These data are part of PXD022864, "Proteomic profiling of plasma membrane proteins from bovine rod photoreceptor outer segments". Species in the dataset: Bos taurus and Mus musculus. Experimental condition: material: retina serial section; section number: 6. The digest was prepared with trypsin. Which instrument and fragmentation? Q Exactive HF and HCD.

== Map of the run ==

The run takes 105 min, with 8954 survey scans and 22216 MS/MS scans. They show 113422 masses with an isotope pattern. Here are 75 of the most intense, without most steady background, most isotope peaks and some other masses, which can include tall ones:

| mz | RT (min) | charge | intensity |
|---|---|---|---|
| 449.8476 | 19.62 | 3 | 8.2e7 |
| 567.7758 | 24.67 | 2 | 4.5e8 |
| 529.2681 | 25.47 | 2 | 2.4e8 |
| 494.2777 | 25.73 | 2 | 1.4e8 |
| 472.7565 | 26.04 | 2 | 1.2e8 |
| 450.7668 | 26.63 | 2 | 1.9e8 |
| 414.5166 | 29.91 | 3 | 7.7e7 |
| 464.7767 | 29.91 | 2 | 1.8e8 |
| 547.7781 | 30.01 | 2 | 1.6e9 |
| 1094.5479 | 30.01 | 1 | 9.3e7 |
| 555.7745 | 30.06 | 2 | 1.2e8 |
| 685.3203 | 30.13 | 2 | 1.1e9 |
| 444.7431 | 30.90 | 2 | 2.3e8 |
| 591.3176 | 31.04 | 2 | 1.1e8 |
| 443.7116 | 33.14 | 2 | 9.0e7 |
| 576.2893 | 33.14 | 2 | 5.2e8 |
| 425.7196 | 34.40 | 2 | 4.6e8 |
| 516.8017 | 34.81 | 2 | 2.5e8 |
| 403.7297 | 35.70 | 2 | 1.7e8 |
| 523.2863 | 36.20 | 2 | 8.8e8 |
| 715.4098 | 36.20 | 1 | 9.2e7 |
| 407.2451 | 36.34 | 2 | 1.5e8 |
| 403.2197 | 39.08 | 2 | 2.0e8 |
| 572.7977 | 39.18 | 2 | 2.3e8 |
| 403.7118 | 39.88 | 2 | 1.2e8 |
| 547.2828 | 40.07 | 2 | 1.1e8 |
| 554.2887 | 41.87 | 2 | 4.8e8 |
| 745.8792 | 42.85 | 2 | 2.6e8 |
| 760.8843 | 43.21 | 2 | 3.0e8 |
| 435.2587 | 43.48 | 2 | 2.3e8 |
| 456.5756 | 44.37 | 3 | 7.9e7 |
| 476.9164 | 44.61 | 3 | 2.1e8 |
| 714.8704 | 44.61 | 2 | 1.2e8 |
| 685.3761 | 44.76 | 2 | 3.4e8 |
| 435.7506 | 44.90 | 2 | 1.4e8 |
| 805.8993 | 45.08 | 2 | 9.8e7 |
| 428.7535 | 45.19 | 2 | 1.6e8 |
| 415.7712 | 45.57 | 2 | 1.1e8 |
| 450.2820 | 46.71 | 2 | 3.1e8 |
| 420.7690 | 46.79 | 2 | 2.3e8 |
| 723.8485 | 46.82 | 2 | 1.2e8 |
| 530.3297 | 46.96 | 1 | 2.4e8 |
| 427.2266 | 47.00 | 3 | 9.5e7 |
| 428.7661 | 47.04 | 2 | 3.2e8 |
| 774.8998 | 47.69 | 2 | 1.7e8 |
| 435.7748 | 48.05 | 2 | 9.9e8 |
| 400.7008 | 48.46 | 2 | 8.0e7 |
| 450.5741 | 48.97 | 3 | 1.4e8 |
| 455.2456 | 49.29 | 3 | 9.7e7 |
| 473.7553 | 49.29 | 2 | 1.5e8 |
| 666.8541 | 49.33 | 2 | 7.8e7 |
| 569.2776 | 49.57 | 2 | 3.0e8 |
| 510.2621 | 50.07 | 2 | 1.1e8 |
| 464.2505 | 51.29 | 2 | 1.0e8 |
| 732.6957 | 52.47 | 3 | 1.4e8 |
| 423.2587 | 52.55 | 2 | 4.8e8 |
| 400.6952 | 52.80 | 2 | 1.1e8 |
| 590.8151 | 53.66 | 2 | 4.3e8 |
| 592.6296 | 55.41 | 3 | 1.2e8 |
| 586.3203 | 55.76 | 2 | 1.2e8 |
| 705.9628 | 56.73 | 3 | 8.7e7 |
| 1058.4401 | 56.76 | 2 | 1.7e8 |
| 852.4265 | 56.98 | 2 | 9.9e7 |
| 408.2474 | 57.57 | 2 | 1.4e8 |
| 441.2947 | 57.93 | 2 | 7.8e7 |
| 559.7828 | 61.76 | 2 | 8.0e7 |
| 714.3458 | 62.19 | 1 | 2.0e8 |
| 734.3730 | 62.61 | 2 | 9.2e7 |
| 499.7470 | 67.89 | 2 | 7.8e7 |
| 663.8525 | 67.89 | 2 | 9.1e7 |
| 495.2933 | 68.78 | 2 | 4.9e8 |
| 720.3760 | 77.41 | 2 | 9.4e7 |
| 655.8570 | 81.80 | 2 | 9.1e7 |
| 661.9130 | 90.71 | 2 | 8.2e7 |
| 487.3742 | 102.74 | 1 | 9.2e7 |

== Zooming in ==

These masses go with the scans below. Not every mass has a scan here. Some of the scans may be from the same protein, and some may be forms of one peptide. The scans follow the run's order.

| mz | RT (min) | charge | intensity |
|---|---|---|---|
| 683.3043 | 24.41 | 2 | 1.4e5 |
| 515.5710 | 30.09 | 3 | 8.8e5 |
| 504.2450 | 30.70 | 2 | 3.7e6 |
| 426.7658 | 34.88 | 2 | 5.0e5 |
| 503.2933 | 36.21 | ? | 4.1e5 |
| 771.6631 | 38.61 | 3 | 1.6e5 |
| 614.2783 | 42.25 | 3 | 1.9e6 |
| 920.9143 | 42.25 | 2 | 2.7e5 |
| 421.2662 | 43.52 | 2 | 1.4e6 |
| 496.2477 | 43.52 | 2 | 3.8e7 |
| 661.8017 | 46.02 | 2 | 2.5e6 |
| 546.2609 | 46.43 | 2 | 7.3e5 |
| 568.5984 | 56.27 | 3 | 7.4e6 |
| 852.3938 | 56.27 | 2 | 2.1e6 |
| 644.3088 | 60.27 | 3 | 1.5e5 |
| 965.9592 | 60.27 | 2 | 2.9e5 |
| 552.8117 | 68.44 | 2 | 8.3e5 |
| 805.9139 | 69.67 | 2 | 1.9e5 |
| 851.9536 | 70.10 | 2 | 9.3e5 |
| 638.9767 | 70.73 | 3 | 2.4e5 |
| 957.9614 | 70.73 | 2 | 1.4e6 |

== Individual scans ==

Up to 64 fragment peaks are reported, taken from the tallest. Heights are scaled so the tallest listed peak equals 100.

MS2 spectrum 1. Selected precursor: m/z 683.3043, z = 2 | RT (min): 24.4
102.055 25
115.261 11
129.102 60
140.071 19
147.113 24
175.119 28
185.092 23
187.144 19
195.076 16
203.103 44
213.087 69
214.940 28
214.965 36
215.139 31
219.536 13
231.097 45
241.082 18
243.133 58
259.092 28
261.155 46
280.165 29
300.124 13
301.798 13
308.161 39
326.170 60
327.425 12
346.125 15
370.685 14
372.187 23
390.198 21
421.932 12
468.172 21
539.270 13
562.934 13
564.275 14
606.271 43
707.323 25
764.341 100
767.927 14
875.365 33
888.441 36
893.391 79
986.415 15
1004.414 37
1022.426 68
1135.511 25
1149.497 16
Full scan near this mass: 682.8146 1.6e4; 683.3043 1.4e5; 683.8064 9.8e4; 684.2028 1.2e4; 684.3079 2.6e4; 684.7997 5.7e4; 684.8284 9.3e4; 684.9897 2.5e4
Best match: ETLEEGTSEENK
Match probability: 99%
From: General transcription factor IIIC, polypeptide 3 (Gtf3c3, Q3TMP1)
Interpreted peaks: 102.055 -> a1+, 129.102 -> y1-H2O+, 147.113 -> y1+, 187.144 -> int TL-CO, 203.103 -> a2+, 213.087 -> b2-H2O+, 215.139 -> int TL, 231.097 -> b2+, 241.082 -> int EE-H2O, 243.133 -> int LE, 259.092 -> int EE, 261.155 -> y2+, 326.170 -> b3-H2O+, 346.125 -> int SEE, 372.187 -> y3-H2O+, 390.198 -> y3+, 606.271 -> y5+, 707.323 -> y6+, 764.341 -> y7+, 875.365 -> y8-H2O+, 893.391 -> y8+, 1004.414 -> y9-H2O+, 1022.426 -> y9+, 1135.511 -> y10+

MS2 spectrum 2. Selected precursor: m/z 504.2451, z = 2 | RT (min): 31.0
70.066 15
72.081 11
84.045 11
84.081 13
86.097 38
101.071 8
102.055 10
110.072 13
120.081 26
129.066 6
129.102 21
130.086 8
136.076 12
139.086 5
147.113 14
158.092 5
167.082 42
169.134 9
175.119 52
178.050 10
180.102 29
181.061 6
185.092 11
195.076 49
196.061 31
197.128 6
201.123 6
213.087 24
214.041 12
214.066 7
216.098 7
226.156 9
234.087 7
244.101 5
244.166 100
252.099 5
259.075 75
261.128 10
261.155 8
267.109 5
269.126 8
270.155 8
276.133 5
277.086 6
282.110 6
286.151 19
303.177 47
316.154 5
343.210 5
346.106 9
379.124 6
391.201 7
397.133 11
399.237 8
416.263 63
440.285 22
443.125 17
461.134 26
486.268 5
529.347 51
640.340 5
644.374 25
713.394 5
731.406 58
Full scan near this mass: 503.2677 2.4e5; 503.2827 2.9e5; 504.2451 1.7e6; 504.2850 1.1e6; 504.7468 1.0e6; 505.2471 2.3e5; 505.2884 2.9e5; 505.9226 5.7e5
Best match: EM(+15.99)SDIIQR
Match probability: 99%
From: Guanine nucleotide-binding protein G(t) subunit alpha-1 (Gnat1, P20612)
Interpreted peaks: 84.045 -> immonium E-H2O, 86.097 -> immonium L/I, 101.071 -> immonium Q, 102.055 -> a1+, 158.092 -> y1-NH3+, 175.119 -> y1+, 213.087 -> b2-CH4SO+, 259.075 -> b2-H2O+, 277.086 -> b2+, 286.151 -> y2-NH3+, 303.177 -> y2+, 346.106 -> b3-H2O+, 399.237 -> y3-NH3+, 416.263 -> y3+, 461.134 -> b4-H2O+, 529.347 -> y4+, 644.374 -> y5+, 713.394 -> y6-H2O+, 731.406 -> y6+

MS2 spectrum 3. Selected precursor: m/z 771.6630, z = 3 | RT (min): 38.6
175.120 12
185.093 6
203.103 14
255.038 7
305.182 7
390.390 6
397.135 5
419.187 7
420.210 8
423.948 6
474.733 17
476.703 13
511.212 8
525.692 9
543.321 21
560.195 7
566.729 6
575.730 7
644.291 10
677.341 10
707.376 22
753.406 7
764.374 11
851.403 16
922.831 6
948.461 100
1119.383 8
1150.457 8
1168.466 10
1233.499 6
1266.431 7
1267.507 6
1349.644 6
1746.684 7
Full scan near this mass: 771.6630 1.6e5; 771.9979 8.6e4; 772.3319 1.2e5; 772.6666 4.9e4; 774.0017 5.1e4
Best match: SS(+79.97)PKENPDDSEVPSSSGIDSAK
Match probability: 65%
Also possible: S(+79.97)SPKENPDDSEVPSSSGIDSAK - 20%
Positional isomers that this scan does not fully resolve.
From: General transcription factor IIIC, polypeptide 3 (Gtf3c3, Q3TMP1)
Interpreted peaks, assuming the first: 185.093 -> int PS, 255.038 -> b2+, 305.182 -> y3+, 419.187 -> b8-H3PO4++, 420.210 -> y4+, 474.733 -> y10++, 476.703 -> b9-H3PO4++, 525.692 -> b9++, 560.195 -> b10-H2O++, 677.341 -> y7+, 764.374 -> y8+, 851.403 -> y9+, 948.461 -> y10+, 1119.383 -> b10-H2O+, 1168.466 -> b11-H3PO4+, 1266.431 -> b11+

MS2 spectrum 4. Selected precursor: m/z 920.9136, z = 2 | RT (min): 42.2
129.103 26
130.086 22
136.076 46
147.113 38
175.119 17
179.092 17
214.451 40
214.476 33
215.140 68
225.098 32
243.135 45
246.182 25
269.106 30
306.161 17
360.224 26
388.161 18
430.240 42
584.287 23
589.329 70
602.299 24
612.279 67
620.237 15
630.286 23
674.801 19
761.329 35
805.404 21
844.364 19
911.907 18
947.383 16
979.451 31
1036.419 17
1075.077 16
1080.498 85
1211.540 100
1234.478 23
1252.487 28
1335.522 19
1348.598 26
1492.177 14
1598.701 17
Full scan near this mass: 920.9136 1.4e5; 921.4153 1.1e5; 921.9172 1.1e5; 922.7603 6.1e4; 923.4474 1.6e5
Best match: EIYSHMTCATDTQNVK
Match probability: 99%
From: Guanine nucleotide-binding protein G(t) subunit alpha-1 (Gnat1, P20612) (or a close relative)
Interpreted peaks: 129.103 -> y1-H2O+, 130.086 -> y1-NH3+, 136.076 -> immonium Y, 147.113 -> y1+, 215.140 -> a2+, 225.098 -> int SH, 243.135 -> b2+, 246.182 -> y2+, 269.106 -> int HM, 360.224 -> y3+, 388.161 -> int YSH, 589.329 -> y5+, 612.279 -> b5-H2O+, 630.286 -> b5+, 674.801 -> y12++, 761.329 -> b6+, 805.404 -> y7+, 844.364 -> b7-H2O+, 911.907 -> parent-H2O++, 947.383 -> b8-H2O+, 979.451 -> y9+, 1036.419 -> b9+, 1080.498 -> y10+, 1211.540 -> y11+, 1234.478 -> b11-H2O+, 1252.487 -> b11+, 1335.522 -> b12-H2O+, 1348.598 -> y12+, 1598.701 -> y14+

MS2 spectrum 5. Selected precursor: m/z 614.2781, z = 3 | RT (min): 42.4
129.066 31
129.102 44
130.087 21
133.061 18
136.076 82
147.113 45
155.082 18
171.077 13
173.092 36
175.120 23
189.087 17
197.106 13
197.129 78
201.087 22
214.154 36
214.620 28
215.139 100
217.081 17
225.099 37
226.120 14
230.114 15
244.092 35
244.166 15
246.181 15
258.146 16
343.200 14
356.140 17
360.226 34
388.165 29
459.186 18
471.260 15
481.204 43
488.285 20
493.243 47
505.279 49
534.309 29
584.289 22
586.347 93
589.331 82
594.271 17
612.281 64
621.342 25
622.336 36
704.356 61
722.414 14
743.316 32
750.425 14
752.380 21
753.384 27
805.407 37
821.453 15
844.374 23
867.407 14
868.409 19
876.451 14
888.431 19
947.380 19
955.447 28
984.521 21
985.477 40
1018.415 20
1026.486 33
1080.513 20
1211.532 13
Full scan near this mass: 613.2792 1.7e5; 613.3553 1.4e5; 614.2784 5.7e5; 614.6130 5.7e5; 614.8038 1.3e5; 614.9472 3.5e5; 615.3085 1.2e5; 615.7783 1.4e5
The same neutral mass as scan 4, at another charge and at about the same time. Recurring here: scan 4's y1+, y2+, y3+, y5+, y7+, y10+ and y11+.
Best match: EIYSHMTCATDTQNVK
Match probability: 99%
From: Guanine nucleotide-binding protein G(t) subunit alpha-1 (Gnat1, P20612) (or a close relative)
Interpreted peaks: 129.102 -> y1-H2O+, 130.087 -> y1-NH3+, 136.076 -> immonium Y, 147.113 -> y1+, 215.139 -> a2+, 246.181 -> y2+, 343.200 -> y3-NH3+, 356.140 -> int SHM, 360.226 -> y3+, 388.165 -> int YSH, 459.186 -> int DTQN, 471.260 -> y4-NH3+, 488.285 -> y4+, 589.331 -> y5+, 612.281 -> b5-H2O+, 704.356 -> y6+, 743.316 -> b6-H2O+, 805.407 -> y7+, 844.374 -> b7-H2O+, 876.451 -> y8+, 947.380 -> b8-H2O+, 1018.415 -> b9-H2O+, 1080.513 -> y10+, 1211.532 -> y11+

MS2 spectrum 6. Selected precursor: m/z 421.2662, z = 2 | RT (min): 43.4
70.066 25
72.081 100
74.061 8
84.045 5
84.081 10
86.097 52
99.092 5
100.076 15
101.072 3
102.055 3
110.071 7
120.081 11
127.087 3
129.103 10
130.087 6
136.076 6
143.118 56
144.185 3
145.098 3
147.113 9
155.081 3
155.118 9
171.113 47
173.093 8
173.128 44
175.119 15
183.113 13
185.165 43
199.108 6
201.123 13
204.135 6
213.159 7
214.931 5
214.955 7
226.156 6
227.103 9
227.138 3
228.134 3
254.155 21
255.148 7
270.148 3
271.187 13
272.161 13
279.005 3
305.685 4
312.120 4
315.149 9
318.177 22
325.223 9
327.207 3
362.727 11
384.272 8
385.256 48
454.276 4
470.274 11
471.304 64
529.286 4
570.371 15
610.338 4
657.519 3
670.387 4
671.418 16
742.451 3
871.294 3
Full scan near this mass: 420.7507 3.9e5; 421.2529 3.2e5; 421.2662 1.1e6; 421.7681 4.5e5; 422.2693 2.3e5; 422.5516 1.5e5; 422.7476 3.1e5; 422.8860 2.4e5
Best match: no confident match

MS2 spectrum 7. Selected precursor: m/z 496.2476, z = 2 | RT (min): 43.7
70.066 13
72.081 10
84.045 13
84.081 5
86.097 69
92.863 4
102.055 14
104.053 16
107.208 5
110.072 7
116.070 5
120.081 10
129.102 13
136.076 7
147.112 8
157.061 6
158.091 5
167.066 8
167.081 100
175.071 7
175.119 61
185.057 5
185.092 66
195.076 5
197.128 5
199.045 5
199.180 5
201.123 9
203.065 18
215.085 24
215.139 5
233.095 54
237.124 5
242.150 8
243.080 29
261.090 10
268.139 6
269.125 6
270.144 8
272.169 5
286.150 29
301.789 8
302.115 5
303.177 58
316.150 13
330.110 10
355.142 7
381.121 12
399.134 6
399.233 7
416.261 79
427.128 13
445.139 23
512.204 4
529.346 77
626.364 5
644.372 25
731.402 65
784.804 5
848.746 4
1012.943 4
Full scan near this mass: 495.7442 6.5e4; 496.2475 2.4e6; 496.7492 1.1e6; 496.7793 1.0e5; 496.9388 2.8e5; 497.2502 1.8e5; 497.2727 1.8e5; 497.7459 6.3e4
Compared with scan 2, the neutral mass is about 16.00 Da lighter. Recurring here: that scan's y1+, y2+, y3+, y4+, y5+ and y6+. Moved by the same mass: scan 2's b2+ to 261.090.
Best match: EMSDIIQR
Match probability: 99%
From: Guanine nucleotide-binding protein G(t) subunit alpha-1 (Gnat1, P20612)
Interpreted peaks: 84.045 -> immonium E-H2O, 86.097 -> immonium L/I, 102.055 -> a1+, 104.053 -> immonium M, 158.091 -> y1-NH3+, 175.071 -> int SD-CO, 175.119 -> y1+, 185.057 -> int SD-H2O, 203.065 -> int SD, 233.095 -> a2+, 242.150 -> int IQ, 243.080 -> b2-H2O+, 261.090 -> b2+, 286.150 -> y2-NH3+, 303.177 -> y2+, 316.150 -> int SDI, 330.110 -> b3-H2O+, 399.233 -> y3-NH3+, 416.261 -> y3+, 445.139 -> b4-H2O+, 529.346 -> y4+, 626.364 -> y5-H2O+, 644.372 -> y5+, 731.402 -> y6+

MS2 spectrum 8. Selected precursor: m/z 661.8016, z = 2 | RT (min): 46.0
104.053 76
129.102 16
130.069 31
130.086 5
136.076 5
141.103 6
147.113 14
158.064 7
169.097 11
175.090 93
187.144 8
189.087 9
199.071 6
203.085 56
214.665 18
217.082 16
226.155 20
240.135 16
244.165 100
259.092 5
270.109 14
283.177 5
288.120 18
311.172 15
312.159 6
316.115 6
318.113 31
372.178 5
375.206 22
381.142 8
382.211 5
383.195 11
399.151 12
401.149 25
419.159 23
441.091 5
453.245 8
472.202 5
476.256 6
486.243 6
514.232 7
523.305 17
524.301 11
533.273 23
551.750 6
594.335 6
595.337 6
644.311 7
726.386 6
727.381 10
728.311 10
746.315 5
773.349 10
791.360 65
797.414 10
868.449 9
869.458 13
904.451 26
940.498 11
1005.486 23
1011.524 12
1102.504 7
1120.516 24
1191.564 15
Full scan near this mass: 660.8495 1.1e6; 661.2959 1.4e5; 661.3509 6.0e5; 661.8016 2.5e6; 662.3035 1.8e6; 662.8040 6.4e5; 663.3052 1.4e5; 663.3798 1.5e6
Best match: MADTIEEGTMPK
Match probability: 99%
From: Guanine nucleotide-binding protein G(t) subunit alpha-1 (Gnat1, P20612)
Interpreted peaks: 104.053 -> immonium M, 129.102 -> y1-H2O+, 130.086 -> y1-NH3+, 147.113 -> y1+, 175.090 -> a2+, 189.087 -> int DT-CO, 199.071 -> int DT-H2O, 203.085 -> b2+, 217.082 -> int DT, 226.155 -> y2-H2O+, 244.165 -> y2+, 259.092 -> int EE, 270.109 -> int ADT-H2O, 288.120 -> int ADT, 316.115 -> int EEG, 318.113 -> b3+, 372.178 -> int IEE, 375.206 -> y3+, 401.149 -> b4-H2O+, 419.159 -> b4+, 476.256 -> y4+, 514.232 -> b5-H2O+, 533.273 -> y5+, 551.750 -> y10-H2O++, 644.311 -> y6-H2O+, 773.349 -> y7-H2O+, 791.360 -> y7+, 904.451 -> y8+, 1005.486 -> y9+, 1102.504 -> y10-H2O+, 1120.516 -> y10+, 1191.564 -> y11+

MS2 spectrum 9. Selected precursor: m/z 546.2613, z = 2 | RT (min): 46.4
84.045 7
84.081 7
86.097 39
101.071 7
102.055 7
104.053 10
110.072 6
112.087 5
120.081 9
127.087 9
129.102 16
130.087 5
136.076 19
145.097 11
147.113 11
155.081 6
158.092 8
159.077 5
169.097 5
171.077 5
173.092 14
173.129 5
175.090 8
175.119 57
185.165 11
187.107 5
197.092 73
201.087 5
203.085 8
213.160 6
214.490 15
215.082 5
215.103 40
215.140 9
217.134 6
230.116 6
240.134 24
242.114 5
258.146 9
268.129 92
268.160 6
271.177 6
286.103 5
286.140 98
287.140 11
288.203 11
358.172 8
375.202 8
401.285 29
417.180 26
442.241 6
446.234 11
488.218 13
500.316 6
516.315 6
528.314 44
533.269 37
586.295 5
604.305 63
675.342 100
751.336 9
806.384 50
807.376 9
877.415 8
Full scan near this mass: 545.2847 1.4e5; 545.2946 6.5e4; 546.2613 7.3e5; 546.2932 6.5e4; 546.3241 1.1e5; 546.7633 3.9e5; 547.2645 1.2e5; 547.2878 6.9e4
Best match: (+42.01)-ATAMAASAAER
Match probability: 99%
From: Protein rogdi homolog (Rogdi, Q3TDK6)
Interpreted peaks: 84.045 -> immonium E-H2O, 102.055 -> immonium E, 104.053 -> immonium M, 112.087 -> immonium R-NH3, 145.097 -> int TA-CO, 155.081 -> int TA-H2O, 158.092 -> y1-NH3+, 159.077 -> int AS, 173.092 -> int TA, 175.090 -> int AM-CO, 175.119 -> y1+, 187.107 -> a2+, 197.092 -> b2-H2O+, 201.087 -> int AE, 203.085 -> int AM, 215.103 -> b2+, 230.116 -> int AAS, 258.146 -> a3+, 268.129 -> b3-H2O+, 286.140 -> b3+, 358.172 -> y3-NH3+, 375.202 -> y3+, 417.180 -> b4+, 446.234 -> y4+, 488.218 -> b5+, 533.269 -> y5+, 586.295 -> y6-H2O+, 604.305 -> y6+, 675.342 -> y7+, 806.384 -> y8+, 877.415 -> y9+

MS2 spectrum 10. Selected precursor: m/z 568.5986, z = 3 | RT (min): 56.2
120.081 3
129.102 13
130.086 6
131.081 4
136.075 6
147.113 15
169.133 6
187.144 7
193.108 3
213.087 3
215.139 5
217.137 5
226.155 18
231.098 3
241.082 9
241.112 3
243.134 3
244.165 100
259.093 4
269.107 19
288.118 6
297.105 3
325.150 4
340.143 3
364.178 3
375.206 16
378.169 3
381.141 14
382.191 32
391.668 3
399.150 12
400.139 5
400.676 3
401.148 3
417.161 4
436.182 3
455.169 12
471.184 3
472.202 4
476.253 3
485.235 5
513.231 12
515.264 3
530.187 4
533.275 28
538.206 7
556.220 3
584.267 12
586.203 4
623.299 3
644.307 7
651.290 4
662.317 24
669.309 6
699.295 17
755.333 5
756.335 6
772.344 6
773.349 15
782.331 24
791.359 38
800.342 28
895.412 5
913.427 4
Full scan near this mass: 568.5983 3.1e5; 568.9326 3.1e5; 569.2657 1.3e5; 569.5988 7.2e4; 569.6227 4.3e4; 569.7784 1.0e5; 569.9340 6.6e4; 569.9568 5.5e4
Compared with scan 8, the neutral mass is about 381.19 Da heavier. The peaks in common include that scan's y1+, y2+, y3+, y4+, y5+ and y7+. Shifted by that mass: that scan's b2+ to 584.267 (b5+ here), b3+ to 699.295 (b6+ here), b4+ to 800.342 (b7+ here).
Best match: LMHMADTIEEGTMPK
Match probability: 99%
From: Guanine nucleotide-binding protein G(t) subunit alpha-1 (Gnat1, P20612)
Interpreted peaks: 129.102 -> y1-H2O+, 130.086 -> y1-NH3+, 147.113 -> y1+, 187.144 -> int TI-CO, 215.139 -> int TI, 217.137 -> a2+, 226.155 -> y2-H2O+, 231.098 -> int EE-CO, 241.082 -> int EE-H2O, 241.112 -> int MH-CO, 243.134 -> int IE, 244.165 -> y2+, 259.093 -> int EE, 269.107 -> int MH, 288.118 -> int ADT, 340.143 -> int HMA, 364.178 -> b3-H2O+, 375.206 -> y3+, 382.191 -> b3+, 391.668 -> b7-H2O++, 400.676 -> b7++, 417.161 -> int EEGT, 455.169 -> int HMAD, 471.184 -> int MHMA, 476.253 -> y4+, 485.235 -> a4+, 513.231 -> b4+, 515.264 -> y5-H2O+, 533.275 -> y5+, 584.267 -> b5+, 644.307 -> y6-H2O+, 662.317 -> y6+, 699.295 -> b6+, 772.344 -> a7+, 773.349 -> y7-H2O+, 782.331 -> b7-H2O+, 791.359 -> y7+, 800.342 -> b7+, 895.412 -> b8-H2O+, 913.427 -> b8+

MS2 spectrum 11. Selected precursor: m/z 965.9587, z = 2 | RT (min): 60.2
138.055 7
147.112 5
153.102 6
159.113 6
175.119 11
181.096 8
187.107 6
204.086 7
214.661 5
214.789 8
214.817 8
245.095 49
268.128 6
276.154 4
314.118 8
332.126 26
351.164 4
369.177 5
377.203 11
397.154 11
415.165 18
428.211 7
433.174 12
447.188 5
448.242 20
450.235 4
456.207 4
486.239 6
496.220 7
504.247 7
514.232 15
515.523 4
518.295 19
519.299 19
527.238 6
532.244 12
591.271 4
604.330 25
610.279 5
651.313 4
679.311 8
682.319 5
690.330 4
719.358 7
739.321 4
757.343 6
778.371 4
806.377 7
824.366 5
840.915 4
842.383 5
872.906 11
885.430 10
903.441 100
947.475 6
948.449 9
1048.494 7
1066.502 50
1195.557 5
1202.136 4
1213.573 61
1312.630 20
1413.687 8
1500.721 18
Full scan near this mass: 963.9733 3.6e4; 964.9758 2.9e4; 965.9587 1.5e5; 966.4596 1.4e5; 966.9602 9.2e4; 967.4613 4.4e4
Best match: SVPM(+15.99)STVFYPSDGVATEK
Match probability: 99%
From: Transketolase (Tkt, P40142)
Interpreted peaks: 147.112 -> y1+, 159.113 -> a2+, 187.107 -> b2+, 245.095 -> int PM(+15.99), 276.154 -> y2+, 314.118 -> int PM(+15.99)S-H2O, 332.126 -> int PM(+15.99)S, 377.203 -> y3+, 433.174 -> int PM(+15.99)ST, 448.242 -> y4+, 456.207 -> int PSDGV, 532.244 -> int PM(+15.99)STV, 604.330 -> y6+, 679.311 -> int PM(+15.99)STVF, 719.358 -> y7+, 806.377 -> y8+, 872.906 -> y16++, 885.430 -> y9-H2O+, 903.441 -> y9+, 1048.494 -> y10-H2O+, 1066.502 -> y10+, 1195.557 -> y11-H2O+, 1213.573 -> y11+, 1312.630 -> y12+, 1413.687 -> y13+, 1500.721 -> y14+

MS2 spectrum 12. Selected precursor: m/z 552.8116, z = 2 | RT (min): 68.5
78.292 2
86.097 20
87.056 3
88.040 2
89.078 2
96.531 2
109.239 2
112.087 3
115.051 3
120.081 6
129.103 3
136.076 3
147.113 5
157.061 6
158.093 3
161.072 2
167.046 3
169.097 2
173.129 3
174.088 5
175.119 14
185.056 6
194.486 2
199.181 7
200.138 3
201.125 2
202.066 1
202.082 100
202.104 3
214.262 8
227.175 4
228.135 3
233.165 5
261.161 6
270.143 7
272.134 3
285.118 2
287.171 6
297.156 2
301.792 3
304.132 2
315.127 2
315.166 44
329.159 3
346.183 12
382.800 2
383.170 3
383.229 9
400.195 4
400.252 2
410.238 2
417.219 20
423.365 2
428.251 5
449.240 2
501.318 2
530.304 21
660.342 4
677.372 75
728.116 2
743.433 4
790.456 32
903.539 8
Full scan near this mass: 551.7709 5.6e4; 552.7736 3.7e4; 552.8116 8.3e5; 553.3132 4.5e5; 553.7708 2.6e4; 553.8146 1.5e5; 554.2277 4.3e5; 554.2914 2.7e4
Best match: SNLIFLAGNR
Match probability: 99%
From: Alanyl-tRNA editing protein Aarsd1 (Aarsd1, Q3THG9)
Interpreted peaks: 86.097 -> immonium L/I, 87.056 -> immonium N, 112.087 -> immonium R-NH3, 120.081 -> immonium F, 158.093 -> y1-NH3+, 174.088 -> a2+, 175.119 -> y1+, 185.056 -> b2-NH3+, 199.181 -> int LI-CO, 200.138 -> int NL-CO, 202.082 -> b2+, 227.175 -> int LI, 228.135 -> int NL, 233.165 -> int IF-CO, 261.161 -> int IF, 272.134 -> y2-NH3+, 287.171 -> a3+, 297.156 -> b3-H2O+, 315.166 -> b3+, 329.159 -> y3-NH3+, 346.183 -> y3+, 400.195 -> y4-NH3+, 400.252 -> a4+, 410.238 -> b4-H2O+, 417.219 -> y4+, 428.251 -> b4+, 530.304 -> y5+, 660.342 -> y6-NH3+, 677.372 -> y6+, 790.456 -> y7+, 903.539 -> y8+

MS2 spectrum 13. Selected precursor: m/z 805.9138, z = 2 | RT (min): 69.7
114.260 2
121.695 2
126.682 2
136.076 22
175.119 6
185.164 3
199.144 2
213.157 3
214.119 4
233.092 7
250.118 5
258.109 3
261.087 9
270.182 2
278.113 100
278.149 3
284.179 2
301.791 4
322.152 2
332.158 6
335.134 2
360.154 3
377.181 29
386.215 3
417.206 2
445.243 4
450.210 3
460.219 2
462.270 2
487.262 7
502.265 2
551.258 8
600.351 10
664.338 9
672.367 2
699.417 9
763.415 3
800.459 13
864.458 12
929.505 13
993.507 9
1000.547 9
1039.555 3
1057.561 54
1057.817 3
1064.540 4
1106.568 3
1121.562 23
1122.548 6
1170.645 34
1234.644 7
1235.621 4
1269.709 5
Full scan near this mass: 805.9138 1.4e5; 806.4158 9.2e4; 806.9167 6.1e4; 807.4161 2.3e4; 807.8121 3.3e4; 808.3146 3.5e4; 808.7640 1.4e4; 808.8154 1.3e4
Best match: YNVLGAETVLTQM(+15.99)R
Match probability: 99%
From: Heterogeneous nuclear ribonucleoprotein U-like protein 2 (Hnrnpul2, Q00PI9)
Interpreted peaks: 136.076 -> immonium Y, 175.119 -> y1+, 185.164 -> int VL-CO, 213.157 -> int VL, 214.119 -> int NV, 250.118 -> a2+, 258.109 -> int GAE, 261.087 -> b2-NH3+, 270.182 -> int VLG, 278.113 -> b2+, 322.152 -> y2+, 360.154 -> b3-NH3+, 377.181 -> b3+, 386.215 -> y3-CH4SO+, 450.210 -> y3+, 487.262 -> y4-CH4SO+, 551.258 -> y4+, 664.338 -> y5+, 699.417 -> y6-CH4SO+, 763.415 -> y6+, 800.459 -> y7-CH4SO+, 864.458 -> y7+, 929.505 -> y8-CH4SO+, 993.507 -> y8+, 1000.547 -> y9-CH4SO+, 1057.561 -> y10-CH4SO+, 1064.540 -> y9+, 1121.562 -> y10+, 1170.645 -> y11-CH4SO+, 1234.644 -> y11+, 1269.709 -> y12-CH4SO+

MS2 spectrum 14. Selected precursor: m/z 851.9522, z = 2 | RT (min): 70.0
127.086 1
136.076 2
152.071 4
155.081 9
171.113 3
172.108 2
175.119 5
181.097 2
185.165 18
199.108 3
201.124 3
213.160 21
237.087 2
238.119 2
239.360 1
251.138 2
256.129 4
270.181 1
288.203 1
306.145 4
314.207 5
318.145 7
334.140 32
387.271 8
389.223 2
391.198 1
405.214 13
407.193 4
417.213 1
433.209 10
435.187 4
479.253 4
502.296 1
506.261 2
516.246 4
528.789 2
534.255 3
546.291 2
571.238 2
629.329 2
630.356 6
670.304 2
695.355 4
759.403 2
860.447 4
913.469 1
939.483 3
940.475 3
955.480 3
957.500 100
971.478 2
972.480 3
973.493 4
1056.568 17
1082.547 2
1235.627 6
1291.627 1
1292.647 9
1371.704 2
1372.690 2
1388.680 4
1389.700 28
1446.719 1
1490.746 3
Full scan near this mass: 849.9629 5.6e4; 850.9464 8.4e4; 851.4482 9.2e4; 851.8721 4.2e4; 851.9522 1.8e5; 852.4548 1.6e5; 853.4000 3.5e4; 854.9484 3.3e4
Best match: unknown

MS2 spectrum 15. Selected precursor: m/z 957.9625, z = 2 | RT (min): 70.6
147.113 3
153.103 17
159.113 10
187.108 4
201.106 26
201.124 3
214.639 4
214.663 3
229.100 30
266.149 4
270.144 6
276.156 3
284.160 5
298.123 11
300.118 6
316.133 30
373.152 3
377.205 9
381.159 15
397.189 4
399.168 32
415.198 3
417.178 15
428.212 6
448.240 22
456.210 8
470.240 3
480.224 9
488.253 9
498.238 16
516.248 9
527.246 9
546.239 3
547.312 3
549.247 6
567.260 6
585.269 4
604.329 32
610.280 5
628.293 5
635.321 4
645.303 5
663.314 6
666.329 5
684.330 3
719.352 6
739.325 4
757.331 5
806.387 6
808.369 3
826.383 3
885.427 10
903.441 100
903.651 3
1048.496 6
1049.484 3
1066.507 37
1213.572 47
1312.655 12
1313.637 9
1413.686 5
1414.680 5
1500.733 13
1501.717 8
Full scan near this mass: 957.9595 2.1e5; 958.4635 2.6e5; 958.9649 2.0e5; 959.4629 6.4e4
Compared with scan 11, the neutral mass is about 15.99 Da lighter. The peaks in common include that scan's y7+, y8+, y9+, y10+, y11+, y12+, y13+ and y14+.
Best match: SVPMSTVFYPSDGVATEK
Match probability: 99%
From: Transketolase (Tkt, P40142)
Interpreted peaks: 147.113 -> y1+, 159.113 -> a2+, 187.108 -> b2+, 201.106 -> int PM-CO, 201.124 -> int TV, 229.100 -> int PM, 266.149 -> b3-H2O+, 276.156 -> y2+, 284.160 -> b3+, 298.123 -> int PMS-H2O, 300.118 -> int PSD, 316.133 -> int PMS, 377.205 -> y3+, 397.189 -> b4-H2O+, 415.198 -> b4+, 417.178 -> int PMST, 448.240 -> y4+, 456.210 -> int PSDGV, 516.248 -> int PMSTV, 527.246 -> int PSDGVA, 547.312 -> y5+, 585.269 -> b6-H2O+, 604.329 -> y6+, 663.314 -> int PMSTVF, 684.330 -> b7-H2O+, 719.352 -> y7+, 806.387 -> y8+, 885.427 -> y9-H2O+, 903.441 -> y9+, 1048.496 -> y10-H2O+, 1049.484 -> y10-NH3+, 1066.507 -> y10+, 1213.572 -> y11+, 1312.655 -> y12+, 1413.686 -> y13+, 1414.680 -> y13+ isotope, 1500.733 -> y14+

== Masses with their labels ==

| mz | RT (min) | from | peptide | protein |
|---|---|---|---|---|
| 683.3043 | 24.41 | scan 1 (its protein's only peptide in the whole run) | ETLEEGTSEENK | Gtf3c3 (rests on one peptide) |
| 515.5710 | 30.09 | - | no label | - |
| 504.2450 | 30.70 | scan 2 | EM(+15.99)SDIIQR | Gnat1 |
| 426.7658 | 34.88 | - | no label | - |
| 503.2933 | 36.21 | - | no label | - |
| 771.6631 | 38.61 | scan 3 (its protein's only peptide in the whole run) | SS(+79.97)PKENPDDSEVPSSSGIDSAK (site uncertain) | Gtf3c3 (rests on one peptide) |
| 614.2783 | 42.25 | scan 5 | EIYSHMTCATDTQNVK | Gnat1 (or a close relative) |
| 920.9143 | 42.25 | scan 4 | EIYSHMTCATDTQNVK | Gnat1 (or a close relative) |
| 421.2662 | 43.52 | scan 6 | no label | - |
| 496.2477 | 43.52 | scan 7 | EMSDIIQR | Gnat1 |
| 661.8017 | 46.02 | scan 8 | MADTIEEGTMPK | Gnat1 |
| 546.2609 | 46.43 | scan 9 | (+42.01)-ATAMAASAAER | Rogdi |
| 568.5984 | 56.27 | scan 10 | LMHMADTIEEGTMPK | Gnat1 |
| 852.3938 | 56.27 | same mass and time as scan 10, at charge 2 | LMHMADTIEEGTMPK | Gnat1 |
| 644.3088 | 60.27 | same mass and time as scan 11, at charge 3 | SVPM(+15.99)STVFYPSDGVATEK | Tkt |
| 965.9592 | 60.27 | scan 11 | SVPM(+15.99)STVFYPSDGVATEK | Tkt |
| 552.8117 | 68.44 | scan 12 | SNLIFLAGNR | Aarsd1 |
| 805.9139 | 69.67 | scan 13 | YNVLGAETVLTQM(+15.99)R | Hnrnpul2 |
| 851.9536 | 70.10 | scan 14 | no label | - |
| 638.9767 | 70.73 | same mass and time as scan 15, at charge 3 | SVPMSTVFYPSDGVATEK | Tkt |
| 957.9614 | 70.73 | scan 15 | SVPMSTVFYPSDGVATEK | Tkt |

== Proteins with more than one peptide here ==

- Scans 1 and 3: 2 peptides of General transcription factor IIIC, polypeptide 3 (Gtf3c3, Q3TMP1). These scans cover residues 42-63 and 356-367 of its 882 residues.
- Scans 2, 4, 5, 7, 8 and 10: 4 peptides of Guanine nucleotide-binding protein G(t) subunit alpha-1 (Gnat1, P20612). These scans cover residues 103-125 and 314-329 of its 350 residues. 1 of the peptides could also come from a close relative.